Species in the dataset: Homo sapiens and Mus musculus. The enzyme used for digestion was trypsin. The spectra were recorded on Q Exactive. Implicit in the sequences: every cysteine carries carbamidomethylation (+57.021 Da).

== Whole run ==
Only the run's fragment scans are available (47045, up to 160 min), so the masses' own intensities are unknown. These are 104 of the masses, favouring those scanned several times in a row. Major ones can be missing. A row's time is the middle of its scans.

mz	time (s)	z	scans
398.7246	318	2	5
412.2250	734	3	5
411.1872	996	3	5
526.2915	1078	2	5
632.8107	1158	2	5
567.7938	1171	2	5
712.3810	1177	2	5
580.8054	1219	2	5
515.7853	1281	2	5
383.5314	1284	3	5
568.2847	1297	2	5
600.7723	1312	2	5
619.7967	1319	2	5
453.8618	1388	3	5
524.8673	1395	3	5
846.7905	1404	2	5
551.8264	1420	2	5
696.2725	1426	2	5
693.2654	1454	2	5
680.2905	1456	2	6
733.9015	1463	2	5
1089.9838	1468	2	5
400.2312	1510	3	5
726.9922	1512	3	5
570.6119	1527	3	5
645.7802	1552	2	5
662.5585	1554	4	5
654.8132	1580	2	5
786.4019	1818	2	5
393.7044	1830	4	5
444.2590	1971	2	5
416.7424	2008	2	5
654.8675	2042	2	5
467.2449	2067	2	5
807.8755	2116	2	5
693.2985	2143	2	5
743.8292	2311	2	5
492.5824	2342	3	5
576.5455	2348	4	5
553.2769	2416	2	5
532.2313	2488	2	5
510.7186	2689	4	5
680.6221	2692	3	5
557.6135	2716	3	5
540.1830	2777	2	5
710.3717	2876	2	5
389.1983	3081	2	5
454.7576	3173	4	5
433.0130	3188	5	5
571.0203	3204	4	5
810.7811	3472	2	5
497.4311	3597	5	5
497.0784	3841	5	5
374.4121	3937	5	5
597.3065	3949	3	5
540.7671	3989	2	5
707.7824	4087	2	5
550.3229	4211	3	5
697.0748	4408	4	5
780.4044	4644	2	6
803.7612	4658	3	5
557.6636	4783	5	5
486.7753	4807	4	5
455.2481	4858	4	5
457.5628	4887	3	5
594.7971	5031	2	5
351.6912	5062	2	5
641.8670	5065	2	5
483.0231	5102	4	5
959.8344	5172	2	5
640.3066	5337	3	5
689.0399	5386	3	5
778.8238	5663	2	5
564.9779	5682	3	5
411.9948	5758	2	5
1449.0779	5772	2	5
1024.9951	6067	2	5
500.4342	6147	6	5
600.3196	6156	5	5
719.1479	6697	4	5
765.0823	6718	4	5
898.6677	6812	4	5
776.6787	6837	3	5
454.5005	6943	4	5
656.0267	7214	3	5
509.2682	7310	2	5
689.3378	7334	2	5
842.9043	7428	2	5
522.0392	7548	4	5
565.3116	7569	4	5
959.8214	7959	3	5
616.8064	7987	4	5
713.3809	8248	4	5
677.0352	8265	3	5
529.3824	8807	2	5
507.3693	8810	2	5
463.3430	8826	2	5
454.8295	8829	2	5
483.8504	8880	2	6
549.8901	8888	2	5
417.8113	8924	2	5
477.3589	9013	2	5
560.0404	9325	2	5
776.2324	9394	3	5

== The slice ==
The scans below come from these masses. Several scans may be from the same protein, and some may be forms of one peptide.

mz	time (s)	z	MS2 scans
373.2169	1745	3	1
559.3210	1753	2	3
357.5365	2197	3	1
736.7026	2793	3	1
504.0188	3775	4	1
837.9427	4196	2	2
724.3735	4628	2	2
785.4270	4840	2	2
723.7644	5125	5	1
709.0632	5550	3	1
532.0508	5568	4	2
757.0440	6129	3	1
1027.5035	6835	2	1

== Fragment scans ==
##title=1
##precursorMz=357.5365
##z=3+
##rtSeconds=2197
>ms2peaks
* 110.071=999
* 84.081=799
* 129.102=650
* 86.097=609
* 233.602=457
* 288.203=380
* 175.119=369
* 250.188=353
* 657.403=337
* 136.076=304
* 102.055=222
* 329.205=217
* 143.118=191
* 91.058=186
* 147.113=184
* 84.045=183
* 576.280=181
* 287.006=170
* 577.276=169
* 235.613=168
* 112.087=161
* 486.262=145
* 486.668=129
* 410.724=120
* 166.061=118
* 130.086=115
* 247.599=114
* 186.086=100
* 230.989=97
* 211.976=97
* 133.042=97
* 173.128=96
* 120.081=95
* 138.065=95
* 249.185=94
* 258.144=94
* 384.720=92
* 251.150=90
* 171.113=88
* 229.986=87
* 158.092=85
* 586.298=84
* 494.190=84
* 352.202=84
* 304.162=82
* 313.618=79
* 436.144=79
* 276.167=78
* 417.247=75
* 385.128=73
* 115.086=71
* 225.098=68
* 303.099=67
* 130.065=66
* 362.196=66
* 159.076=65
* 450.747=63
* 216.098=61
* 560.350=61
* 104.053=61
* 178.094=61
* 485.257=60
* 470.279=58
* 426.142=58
Fragment annotation:
| m/z | ion |
|---|---|
| 175.119 | y1 |
| 560.350 | y5 |
| 657.403 | y6 |
| 329.205 | y6++ |
| 450.747 | y8++ |
| 486.262 | y9++ |
| 171.113 | b2 |
| 158.092 | y1-NH3 |
| 384.720 | y7-H2O++ |
| 143.118 | a2 |
| 84.045 | imm. E-H2O |
| 84.081 | imm. K-NH3 |
| 86.097 | imm. L/I |
| 102.055 | imm. E |
| 112.087 | imm. R-NH3 |
Peptide candidates:
1. VANEPSLKGR	almost certain
From: Ensconsin (MAP7, Q14244)

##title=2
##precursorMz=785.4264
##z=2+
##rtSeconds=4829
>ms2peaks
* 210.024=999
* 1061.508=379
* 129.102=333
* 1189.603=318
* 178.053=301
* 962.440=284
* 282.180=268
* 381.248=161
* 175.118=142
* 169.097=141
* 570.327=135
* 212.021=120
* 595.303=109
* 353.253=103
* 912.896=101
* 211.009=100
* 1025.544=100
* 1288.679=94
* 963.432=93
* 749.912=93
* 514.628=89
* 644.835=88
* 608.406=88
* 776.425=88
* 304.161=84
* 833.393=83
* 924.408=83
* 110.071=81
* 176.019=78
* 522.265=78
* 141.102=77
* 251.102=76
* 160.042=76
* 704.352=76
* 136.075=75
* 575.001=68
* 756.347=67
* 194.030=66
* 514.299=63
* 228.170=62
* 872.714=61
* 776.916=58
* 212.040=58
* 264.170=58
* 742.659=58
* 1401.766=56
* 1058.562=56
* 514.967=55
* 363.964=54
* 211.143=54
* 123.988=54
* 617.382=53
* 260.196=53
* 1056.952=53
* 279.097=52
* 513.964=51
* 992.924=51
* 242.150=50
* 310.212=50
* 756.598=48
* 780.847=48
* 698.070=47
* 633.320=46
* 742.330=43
Fragment annotation:
| m/z | ion |
|---|---|
| 175.118 | y1 |
| 304.161 | y2 |
| 633.320 | y5 |
| 704.352 | y6 |
| 833.393 | y7 |
| 962.440 | y8 |
| 1061.508 | y9 |
| 1189.603 | y10 |
| 595.303 | y10++ |
| 1288.679 | y11 |
| 644.835 | y11++ |
| 1401.766 | y12 |
| 749.912 | y13++ |
| 169.097 | b2 |
| 282.180 | b3 |
| 381.248 | b4 |
| 608.406 | b6 |
| 264.170 | b3-H2O |
| 141.102 | a2 |
| 353.253 | a4 |
| 776.425 | precursor-H2O++ |
| 776.916 | precursor-NH3++ |
| 310.212 | internal PLV |
Peptide candidates:
1. APLVKVEEATVEER	almost certain
From: Ensconsin (MAP7, Q14244)

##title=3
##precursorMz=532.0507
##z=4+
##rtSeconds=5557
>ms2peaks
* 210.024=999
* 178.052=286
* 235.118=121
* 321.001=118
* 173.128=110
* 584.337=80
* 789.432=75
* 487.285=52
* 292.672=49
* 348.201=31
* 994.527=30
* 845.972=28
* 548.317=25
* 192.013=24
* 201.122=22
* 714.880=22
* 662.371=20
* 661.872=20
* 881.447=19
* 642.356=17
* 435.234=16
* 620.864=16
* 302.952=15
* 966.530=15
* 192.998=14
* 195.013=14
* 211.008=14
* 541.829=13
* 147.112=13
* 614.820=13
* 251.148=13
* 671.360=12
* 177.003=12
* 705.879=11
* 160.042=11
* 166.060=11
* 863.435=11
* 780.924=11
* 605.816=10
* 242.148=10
Fragment annotation:
| m/z | ion |
|---|---|
| 147.112 | y1 |
| 487.285 | y5 |
| 584.337 | y6 |
| 292.672 | y6++ |
| 661.872 | y13++ |
| 789.432 | y16++ |
| 845.972 | y17++ |
| 642.356 | y19+++ |
| 201.122 | b2 |
| 435.234 | b4 |
| 548.317 | b5 |
| 671.360 | b13++ |
| 714.880 | b14++ |
| 780.924 | y16-NH3++ |
| 705.879 | b14-H2O++ |
| 173.128 | a2 |
| 348.201 | internal LPH |
| 662.371 | y13++ iso1 |
Peptide candidates:
1. SLPHLPGTPRPTSSLPPGSVK	highly likely
From: Ensconsin (MAP7, Q14244)

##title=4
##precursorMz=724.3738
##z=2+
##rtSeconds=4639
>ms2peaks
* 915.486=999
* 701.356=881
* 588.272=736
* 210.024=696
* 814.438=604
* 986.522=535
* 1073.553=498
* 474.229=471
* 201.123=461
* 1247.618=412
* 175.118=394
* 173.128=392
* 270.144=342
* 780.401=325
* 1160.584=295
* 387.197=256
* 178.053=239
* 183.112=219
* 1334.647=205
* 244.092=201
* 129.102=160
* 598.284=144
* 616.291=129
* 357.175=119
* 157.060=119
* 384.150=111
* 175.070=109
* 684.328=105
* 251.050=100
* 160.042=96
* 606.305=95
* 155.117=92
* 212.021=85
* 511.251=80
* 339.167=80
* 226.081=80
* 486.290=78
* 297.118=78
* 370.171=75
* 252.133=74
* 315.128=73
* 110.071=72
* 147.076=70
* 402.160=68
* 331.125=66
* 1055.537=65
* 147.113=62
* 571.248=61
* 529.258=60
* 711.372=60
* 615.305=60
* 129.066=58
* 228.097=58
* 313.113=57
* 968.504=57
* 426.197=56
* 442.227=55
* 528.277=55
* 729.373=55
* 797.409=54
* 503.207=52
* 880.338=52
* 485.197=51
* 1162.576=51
Fragment annotation:
| m/z | ion |
|---|---|
| 175.118 | y1 |
| 387.197 | y3 |
| 474.229 | y4 |
| 588.272 | y5 |
| 701.356 | y6 |
| 814.438 | y7 |
| 915.486 | y8 |
| 986.522 | y9 |
| 1073.553 | y10 |
| 1160.584 | y11 |
| 1247.618 | y12 |
| 1334.647 | y13 |
| 201.123 | b2 |
| 370.171 | y3-NH3 |
| 571.248 | y5-NH3 |
| 684.328 | y6-NH3 |
| 797.409 | y7-NH3 |
| 968.504 | y9-H2O |
| 1055.537 | y10-H2O |
| 528.277 | y10-H2O++ |
| 615.305 | y12-H2O++ |
| 183.112 | b2-H2O |
| 270.144 | b3-H2O |
| 357.175 | b4-H2O |
| 616.291 | b7-H2O |
| 729.373 | b8-H2O |
| 173.128 | a2 |
| 147.076 | internal SS-CO |
| 157.060 | internal SS-H2O |
| 175.070 | internal SS |
Peptide candidates:
1. LSSSSATLLNSPDR	almost certain
From: Ensconsin (MAP7, Q14244)

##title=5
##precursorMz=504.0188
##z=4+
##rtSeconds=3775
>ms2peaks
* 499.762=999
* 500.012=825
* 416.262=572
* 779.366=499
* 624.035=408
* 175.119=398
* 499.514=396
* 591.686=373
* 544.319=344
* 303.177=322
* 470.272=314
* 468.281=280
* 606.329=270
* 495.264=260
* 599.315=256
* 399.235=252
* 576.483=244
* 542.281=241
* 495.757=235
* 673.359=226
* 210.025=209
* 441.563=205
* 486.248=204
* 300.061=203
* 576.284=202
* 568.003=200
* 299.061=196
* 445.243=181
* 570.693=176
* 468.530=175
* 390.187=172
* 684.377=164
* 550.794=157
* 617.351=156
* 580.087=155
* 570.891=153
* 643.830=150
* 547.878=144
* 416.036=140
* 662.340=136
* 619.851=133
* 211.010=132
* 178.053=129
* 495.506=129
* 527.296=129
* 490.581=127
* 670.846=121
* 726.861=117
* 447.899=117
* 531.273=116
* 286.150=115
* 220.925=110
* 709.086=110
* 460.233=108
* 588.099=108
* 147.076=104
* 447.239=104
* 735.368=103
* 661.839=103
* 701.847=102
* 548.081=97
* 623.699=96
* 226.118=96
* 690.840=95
Fragment annotation:
| m/z | ion |
|---|---|
| 175.119 | y1 |
| 303.177 | y2 |
| 416.262 | y3 |
| 544.319 | y4 |
| 673.359 | y5 |
| 399.235 | b3 |
| 470.272 | b4 |
| 599.315 | b5 |
| 542.281 | b9++ |
| 606.329 | b10++ |
| 670.846 | b11++ |
| 735.368 | b12++ |
| 490.581 | b12+++ |
| 286.150 | y2-NH3 |
| 527.296 | y4-NH3 |
| 661.839 | b11-H2O++ |
| 662.340 | b11-NH3++ |
| 726.861 | b12-NH3++ |
| 499.514 | precursor-H2O++++ |
| 499.762 | precursor-NH3++++ |
| 500.012 | precursor-NH3++++ iso1 |
Peptide candidates:
1. RLEAEQAREKEEQLQR	almost certain
From: Ensconsin (MAP7, Q14244)

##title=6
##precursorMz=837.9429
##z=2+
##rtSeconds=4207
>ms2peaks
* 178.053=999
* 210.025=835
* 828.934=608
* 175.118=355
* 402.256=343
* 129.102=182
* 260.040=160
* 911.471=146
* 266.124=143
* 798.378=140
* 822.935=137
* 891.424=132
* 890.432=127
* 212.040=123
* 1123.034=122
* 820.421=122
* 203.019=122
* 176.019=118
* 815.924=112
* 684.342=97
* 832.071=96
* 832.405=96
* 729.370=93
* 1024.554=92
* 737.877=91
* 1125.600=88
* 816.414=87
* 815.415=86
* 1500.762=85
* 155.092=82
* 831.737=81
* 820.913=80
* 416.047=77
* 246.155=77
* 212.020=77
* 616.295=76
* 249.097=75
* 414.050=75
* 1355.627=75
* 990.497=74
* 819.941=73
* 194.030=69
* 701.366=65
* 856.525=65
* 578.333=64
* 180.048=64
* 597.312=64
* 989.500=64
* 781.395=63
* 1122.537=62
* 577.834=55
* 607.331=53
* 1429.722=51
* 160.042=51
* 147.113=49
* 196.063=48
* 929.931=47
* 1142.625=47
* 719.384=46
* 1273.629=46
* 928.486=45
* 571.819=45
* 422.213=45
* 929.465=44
Relative to scan 4, the neutral mass is about 227.14 Da heavier. The peaks in common include that scan's y1. Moved by the same mass: scan 4's y4 to 701.366 (y6 here), y5 to 815.415 (y7 here), y6 to 928.486 (y8 here), y8 to 1142.625 (y10 here).
Fragment annotation:
| m/z | ion |
|---|---|
| 175.118 | y1 |
| 246.155 | y2 |
| 402.256 | y3 |
| 701.366 | y6 |
| 815.415 | y7 |
| 928.486 | y8 |
| 1142.625 | y10 |
| 571.819 | y10++ |
| 607.331 | y11++ |
| 737.877 | y14++ |
| 781.395 | y15++ |
| 1273.629 | b13 |
| 1429.722 | b14 |
| 1500.762 | b15 |
| 597.312 | y5-NH3 |
| 684.342 | y6-NH3 |
| 798.378 | y7-NH3 |
| 911.471 | y8-NH3 |
| 1024.554 | y9-NH3 |
| 1125.600 | y10-NH3 |
| 616.295 | b7-H2O |
| 729.370 | b8-H2O |
| 828.934 | precursor-H2O++ |
| 816.414 | y7 iso1 |
Peptide candidates:
1. LSSSSATLLNSPDRAR	almost certain
From: Ensconsin (MAP7, Q14244)

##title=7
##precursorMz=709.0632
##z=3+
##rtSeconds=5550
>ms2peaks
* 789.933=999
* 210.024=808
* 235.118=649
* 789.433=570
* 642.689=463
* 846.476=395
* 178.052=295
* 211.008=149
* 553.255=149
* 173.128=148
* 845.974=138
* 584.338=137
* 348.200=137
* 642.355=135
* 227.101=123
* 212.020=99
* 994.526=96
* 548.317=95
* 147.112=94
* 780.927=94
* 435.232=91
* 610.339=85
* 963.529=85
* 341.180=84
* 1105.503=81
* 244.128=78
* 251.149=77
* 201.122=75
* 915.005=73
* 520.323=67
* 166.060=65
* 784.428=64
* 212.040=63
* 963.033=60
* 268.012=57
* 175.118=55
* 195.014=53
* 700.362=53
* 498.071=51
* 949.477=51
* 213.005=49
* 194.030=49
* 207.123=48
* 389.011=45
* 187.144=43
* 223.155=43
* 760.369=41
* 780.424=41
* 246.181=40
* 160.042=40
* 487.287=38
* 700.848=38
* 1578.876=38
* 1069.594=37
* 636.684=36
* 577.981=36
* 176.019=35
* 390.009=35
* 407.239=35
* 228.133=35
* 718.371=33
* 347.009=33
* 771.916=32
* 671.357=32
The same neutral mass as scan 3, in a different charge state and at about the same time. Recurring here: that scan's b4, b5, y1, y5, y6, y16++, y17++ and y19+++.
Fragment annotation:
| m/z | ion |
|---|---|
| 147.112 | y1 |
| 246.181 | y2 |
| 487.287 | y5 |
| 584.338 | y6 |
| 1069.594 | y11 |
| 789.433 | y16++ |
| 845.974 | y17++ |
| 963.033 | y19++ |
| 642.355 | y19+++ |
| 201.122 | b2 |
| 435.232 | b4 |
| 548.317 | b5 |
| 780.424 | y16-H2O++ |
| 780.927 | y16-NH3++ |
| 173.128 | a2 |
| 407.239 | a4 |
| 520.323 | a5 |
| 244.128 | internal GSV |
| 341.180 | internal PGSV |
| 348.200 | internal LPH |
| 789.933 | y16++ iso1 |
| 963.529 | y19++ iso1 |
Peptide candidates:
1. SLPHLPGTPRPTSSLPPGSVK	highly likely
From: Ensconsin (MAP7, Q14244)

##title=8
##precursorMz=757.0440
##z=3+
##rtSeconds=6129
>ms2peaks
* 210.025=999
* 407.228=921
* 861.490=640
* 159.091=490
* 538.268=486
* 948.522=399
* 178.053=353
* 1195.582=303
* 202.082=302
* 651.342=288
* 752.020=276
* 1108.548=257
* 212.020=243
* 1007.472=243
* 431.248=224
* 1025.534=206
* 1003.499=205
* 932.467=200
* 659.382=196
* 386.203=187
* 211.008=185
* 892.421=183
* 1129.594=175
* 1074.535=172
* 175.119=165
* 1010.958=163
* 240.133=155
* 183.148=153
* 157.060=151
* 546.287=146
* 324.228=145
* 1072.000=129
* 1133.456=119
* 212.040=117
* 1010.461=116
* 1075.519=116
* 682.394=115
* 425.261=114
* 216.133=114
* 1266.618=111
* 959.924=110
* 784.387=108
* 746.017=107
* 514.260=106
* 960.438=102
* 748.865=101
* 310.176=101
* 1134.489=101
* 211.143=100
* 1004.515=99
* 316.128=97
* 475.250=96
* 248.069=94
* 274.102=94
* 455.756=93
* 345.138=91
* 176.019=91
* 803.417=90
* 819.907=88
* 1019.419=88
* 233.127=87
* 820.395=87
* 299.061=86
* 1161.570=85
Fragment annotation:
| m/z | ion |
|---|---|
| 310.176 | y2 |
| 407.228 | y3 |
| 538.268 | y4 |
| 861.490 | y7 |
| 431.248 | y7++ |
| 948.522 | y8 |
| 1108.548 | y9 |
| 1195.582 | y10 |
| 1266.618 | y11 |
| 216.133 | b2 |
| 475.250 | b5 |
| 546.287 | b6 |
| 803.417 | b9 |
| 932.467 | b10 |
| 1003.499 | b11 |
| 1074.535 | b12 |
| 1161.570 | b13 |
| 386.203 | b4-H2O |
| 183.148 | internal PI-CO |
| 211.143 | internal PI |
| 248.069 | internal SC |
| 274.102 | internal SGE |
| 324.228 | internal PII |
| 345.138 | internal SGEA |
Peptide candidates:
1. SKSTAALSGEAASCSPIIMPYK	almost certain
From: Ensconsin (MAP7, Q14244)

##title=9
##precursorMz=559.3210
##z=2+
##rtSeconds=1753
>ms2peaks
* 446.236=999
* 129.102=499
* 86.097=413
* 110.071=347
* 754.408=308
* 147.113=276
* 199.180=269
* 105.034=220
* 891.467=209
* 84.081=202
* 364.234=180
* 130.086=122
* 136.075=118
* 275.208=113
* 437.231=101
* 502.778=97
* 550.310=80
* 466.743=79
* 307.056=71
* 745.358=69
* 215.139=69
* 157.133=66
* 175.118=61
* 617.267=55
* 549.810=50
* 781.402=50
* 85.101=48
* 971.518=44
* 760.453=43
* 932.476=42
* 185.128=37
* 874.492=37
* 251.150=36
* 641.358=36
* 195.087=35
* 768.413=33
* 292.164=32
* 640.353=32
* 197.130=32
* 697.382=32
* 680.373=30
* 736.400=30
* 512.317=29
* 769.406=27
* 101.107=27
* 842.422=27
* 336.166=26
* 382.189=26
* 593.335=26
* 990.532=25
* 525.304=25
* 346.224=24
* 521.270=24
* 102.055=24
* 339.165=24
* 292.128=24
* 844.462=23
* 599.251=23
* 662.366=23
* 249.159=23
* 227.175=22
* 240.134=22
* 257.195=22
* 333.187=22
Fragment annotation:
| m/z | ion |
|---|---|
| 147.113 | y1 |
| 275.208 | y2 |
| 525.304 | y4 |
| 697.382 | y6 |
| 754.408 | y7 |
| 891.467 | y8 |
| 446.236 | y8++ |
| 502.778 | y9++ |
| 227.175 | b2 |
| 364.234 | b3 |
| 593.335 | b6 |
| 680.373 | b7 |
| 971.518 | b9 |
| 129.102 | y1-H2O |
| 130.086 | y1-NH3 |
| 257.195 | y2-H2O |
| 736.400 | y7-H2O |
| 437.231 | y8-H2O++ |
| 346.224 | b3-H2O |
| 662.366 | b7-H2O |
| 199.180 | a2 |
| 550.310 | precursor-H2O++ |
| 195.087 | internal HG |
| 251.150 | internal IH |
| 292.164 | internal YK |
| 84.081 | imm. K-NH3 |
| 86.097 | imm. L/I |
| 101.107 | imm. K |
| 110.071 | imm. H |
| 136.075 | imm. Y |
Peptide candidates:
1. IIHGTASYKK	almost certain
From: Ensconsin (MAP7, Q14244)

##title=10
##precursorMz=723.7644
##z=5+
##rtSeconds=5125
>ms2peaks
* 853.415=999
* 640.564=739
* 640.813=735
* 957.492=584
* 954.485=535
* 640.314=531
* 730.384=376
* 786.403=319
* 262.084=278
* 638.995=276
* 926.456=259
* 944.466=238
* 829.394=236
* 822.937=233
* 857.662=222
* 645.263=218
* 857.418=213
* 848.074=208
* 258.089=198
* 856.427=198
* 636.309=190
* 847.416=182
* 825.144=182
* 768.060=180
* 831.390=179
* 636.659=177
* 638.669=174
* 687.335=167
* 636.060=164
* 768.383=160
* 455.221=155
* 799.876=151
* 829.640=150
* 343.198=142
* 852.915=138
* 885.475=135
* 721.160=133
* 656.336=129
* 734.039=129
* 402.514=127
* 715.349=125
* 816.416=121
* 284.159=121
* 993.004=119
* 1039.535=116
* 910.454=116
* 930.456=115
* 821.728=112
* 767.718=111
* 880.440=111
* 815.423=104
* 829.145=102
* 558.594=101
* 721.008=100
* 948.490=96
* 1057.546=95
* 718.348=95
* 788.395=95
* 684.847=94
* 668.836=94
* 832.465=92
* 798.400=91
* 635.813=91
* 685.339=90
Fragment annotation:
| m/z | ion |
|---|---|
| 885.475 | y8 |
| 730.384 | y14++ |
| 822.937 | y16++ |
| 880.440 | y17++ |
| 957.492 | y19++ |
| 638.669 | y19+++ |
| 993.004 | y20++ |
| 734.039 | y22+++ |
| 767.718 | y23+++ |
| 853.415 | y25+++ |
| 343.198 | b4 |
| 687.335 | b8 |
| 786.403 | b9 |
| 944.466 | b11 |
| 1057.546 | b12 |
| 1039.535 | b33+++ |
| 948.490 | y19-H2O++ |
| 768.383 | b9-H2O |
| 926.456 | b11-H2O |
| 455.221 | internal PGN(+0.98)GK |
| 645.263 | internal PCTTNA |
Peptide candidates:
1. GALTGGTEVSALPCTTNAPGN(+0.98)GKPVGSPHVVTSHQSK	highly likely
From: Ensconsin (MAP7, Q14244)

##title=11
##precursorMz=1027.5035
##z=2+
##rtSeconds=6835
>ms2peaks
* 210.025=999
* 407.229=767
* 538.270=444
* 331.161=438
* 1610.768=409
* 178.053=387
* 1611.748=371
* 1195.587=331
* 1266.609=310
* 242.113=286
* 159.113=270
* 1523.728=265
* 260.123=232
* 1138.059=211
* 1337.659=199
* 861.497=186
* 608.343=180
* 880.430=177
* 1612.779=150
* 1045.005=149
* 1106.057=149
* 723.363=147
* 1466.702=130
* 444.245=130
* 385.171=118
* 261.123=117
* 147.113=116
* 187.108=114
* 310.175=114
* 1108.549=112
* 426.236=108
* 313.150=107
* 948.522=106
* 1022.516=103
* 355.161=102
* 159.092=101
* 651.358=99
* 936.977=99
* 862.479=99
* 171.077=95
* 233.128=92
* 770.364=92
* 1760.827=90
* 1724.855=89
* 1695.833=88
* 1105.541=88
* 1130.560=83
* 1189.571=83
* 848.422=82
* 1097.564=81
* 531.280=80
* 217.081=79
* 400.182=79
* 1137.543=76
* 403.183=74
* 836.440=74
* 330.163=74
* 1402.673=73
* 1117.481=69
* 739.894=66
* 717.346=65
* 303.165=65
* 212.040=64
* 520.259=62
Against scan 8, the neutral mass is about 215.12 Da lighter. The peaks in common include that scan's y2, y3, y4, y7, y8, y9, y10 and y11. Moved by the same mass: scan 8's b6 to 331.161 (b4 here), b10 to 717.346 (b8 here).
Fragment annotation:
| m/z | ion |
|---|---|
| 147.113 | y1 |
| 310.175 | y2 |
| 407.229 | y3 |
| 538.270 | y4 |
| 651.358 | y5 |
| 861.497 | y7 |
| 948.522 | y8 |
| 1108.549 | y9 |
| 1195.587 | y10 |
| 1266.609 | y11 |
| 1337.659 | y12 |
| 1466.702 | y13 |
| 1523.728 | y14 |
| 1610.768 | y15 |
| 260.123 | b3 |
| 331.161 | b4 |
| 444.245 | b5 |
| 531.280 | b6 |
| 717.346 | b8 |
| 520.259 | y4-H2O |
| 171.077 | b2-H2O |
| 242.113 | b3-H2O |
| 313.150 | b4-H2O |
| 426.236 | b5-H2O |
| 770.364 | b9-H2O |
| 303.165 | a4 |
| 233.128 | internal PY-CO |
| 261.123 | internal PY |
Peptide candidates:
1. STAALSGEAASCSPIIMPYK	almost certain
From: Ensconsin (MAP7, Q14244)

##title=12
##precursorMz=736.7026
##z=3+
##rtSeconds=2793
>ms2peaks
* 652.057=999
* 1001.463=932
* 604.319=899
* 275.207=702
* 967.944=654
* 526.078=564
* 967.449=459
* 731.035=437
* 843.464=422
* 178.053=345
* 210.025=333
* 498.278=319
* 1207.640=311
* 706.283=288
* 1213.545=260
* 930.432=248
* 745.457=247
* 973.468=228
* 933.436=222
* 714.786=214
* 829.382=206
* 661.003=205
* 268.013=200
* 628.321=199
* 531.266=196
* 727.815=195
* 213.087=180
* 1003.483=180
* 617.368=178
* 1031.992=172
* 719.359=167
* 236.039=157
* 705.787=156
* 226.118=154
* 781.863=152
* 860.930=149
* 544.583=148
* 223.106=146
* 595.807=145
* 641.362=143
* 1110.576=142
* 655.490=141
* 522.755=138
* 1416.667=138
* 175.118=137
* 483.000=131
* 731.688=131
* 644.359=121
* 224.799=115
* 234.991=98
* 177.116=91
Fragment annotation:
| m/z | ion |
|---|---|
| 275.207 | y2 |
| 617.368 | y5 |
| 745.457 | y6 |
| 498.278 | y8++ |
| 1110.576 | y9 |
| 1207.640 | y10 |
| 604.319 | y10++ |
| 829.382 | b9 |
| 930.432 | b10 |
| 1001.463 | b11 |
| 1213.545 | b13 |
| 967.449 | b19++ |
| 595.807 | y10-NH3++ |
| 973.468 | a11 |
| 731.035 | precursor-NH3+++ |
| 967.944 | b19++ iso1 |
Peptide candidates:
1. GGDGAVRSETAPDSYKVQDKK	highly likely
From: Ensconsin (MAP7, Q14244)

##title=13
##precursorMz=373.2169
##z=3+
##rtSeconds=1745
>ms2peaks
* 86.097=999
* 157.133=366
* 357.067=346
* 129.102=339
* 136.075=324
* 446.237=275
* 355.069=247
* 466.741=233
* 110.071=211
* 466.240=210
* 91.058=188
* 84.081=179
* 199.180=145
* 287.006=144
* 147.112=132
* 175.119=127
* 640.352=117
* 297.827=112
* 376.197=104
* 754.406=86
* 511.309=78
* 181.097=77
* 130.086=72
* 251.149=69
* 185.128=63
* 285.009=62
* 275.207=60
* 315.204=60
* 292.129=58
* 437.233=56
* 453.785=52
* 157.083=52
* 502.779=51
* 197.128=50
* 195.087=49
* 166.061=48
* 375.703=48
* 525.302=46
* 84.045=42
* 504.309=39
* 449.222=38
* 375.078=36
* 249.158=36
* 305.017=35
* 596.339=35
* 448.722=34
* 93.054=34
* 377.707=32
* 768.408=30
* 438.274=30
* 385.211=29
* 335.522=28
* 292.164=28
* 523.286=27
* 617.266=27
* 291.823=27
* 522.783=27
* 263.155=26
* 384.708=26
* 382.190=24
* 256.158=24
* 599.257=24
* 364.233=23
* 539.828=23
Same neutral mass as scan 9, in a different charge state and at about the same time. Recurring here: that scan's b3, y1, y2, y4, y7, y8++ and y9++.
Fragment annotation:
| m/z | ion |
|---|---|
| 147.112 | y1 |
| 275.207 | y2 |
| 438.274 | y3 |
| 525.302 | y4 |
| 263.155 | y4++ |
| 596.339 | y5 |
| 754.406 | y7 |
| 377.707 | y7++ |
| 446.237 | y8++ |
| 297.827 | y8+++ |
| 502.779 | y9++ |
| 335.522 | y9+++ |
| 364.233 | b3 |
| 129.102 | y1-H2O |
| 130.086 | y1-NH3 |
| 437.233 | y8-H2O++ |
| 199.180 | a2 |
| 84.081 | imm. K-NH3 |
| 86.097 | imm. L/I |
| 110.071 | imm. H |
| 136.075 | imm. Y |
Peptide candidates:
1. IIHGTASYKK	almost certain
From: Ensconsin (MAP7, Q14244)

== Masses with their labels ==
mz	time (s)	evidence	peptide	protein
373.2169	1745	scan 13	IIHGTASYKK	MAP7
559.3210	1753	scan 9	IIHGTASYKK	MAP7
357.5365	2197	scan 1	VANEPSLKGR	MAP7
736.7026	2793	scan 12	GGDGAVRSETAPDSYKVQDKK	MAP7
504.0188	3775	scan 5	RLEAEQAREKEEQLQR	MAP7
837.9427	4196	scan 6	LSSSSATLLNSPDRAR	MAP7
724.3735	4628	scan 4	LSSSSATLLNSPDR	MAP7
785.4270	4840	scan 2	APLVKVEEATVEER	MAP7
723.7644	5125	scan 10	GALTGGTEVSALPCTTNAPGN(+0.98)GKPVGSPHVVTSHQSK	MAP7
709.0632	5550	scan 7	SLPHLPGTPRPTSSLPPGSVK	MAP7
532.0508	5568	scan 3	SLPHLPGTPRPTSSLPPGSVK	MAP7
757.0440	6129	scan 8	SKSTAALSGEAASCSPIIMPYK	MAP7
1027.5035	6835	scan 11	STAALSGEAASCSPIIMPYK	MAP7

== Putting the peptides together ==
- Scans 1, 2, 3, 4, 5, 6, 7, 8, 9, 10, 11, 12 and 13: 11 peptides of Ensconsin (MAP7, Q14244). These scans cover residues 13-33, 199-214, 240-261, 287-296, 335-355, 392-415, 533-548 and 631-667 of its 749 residues.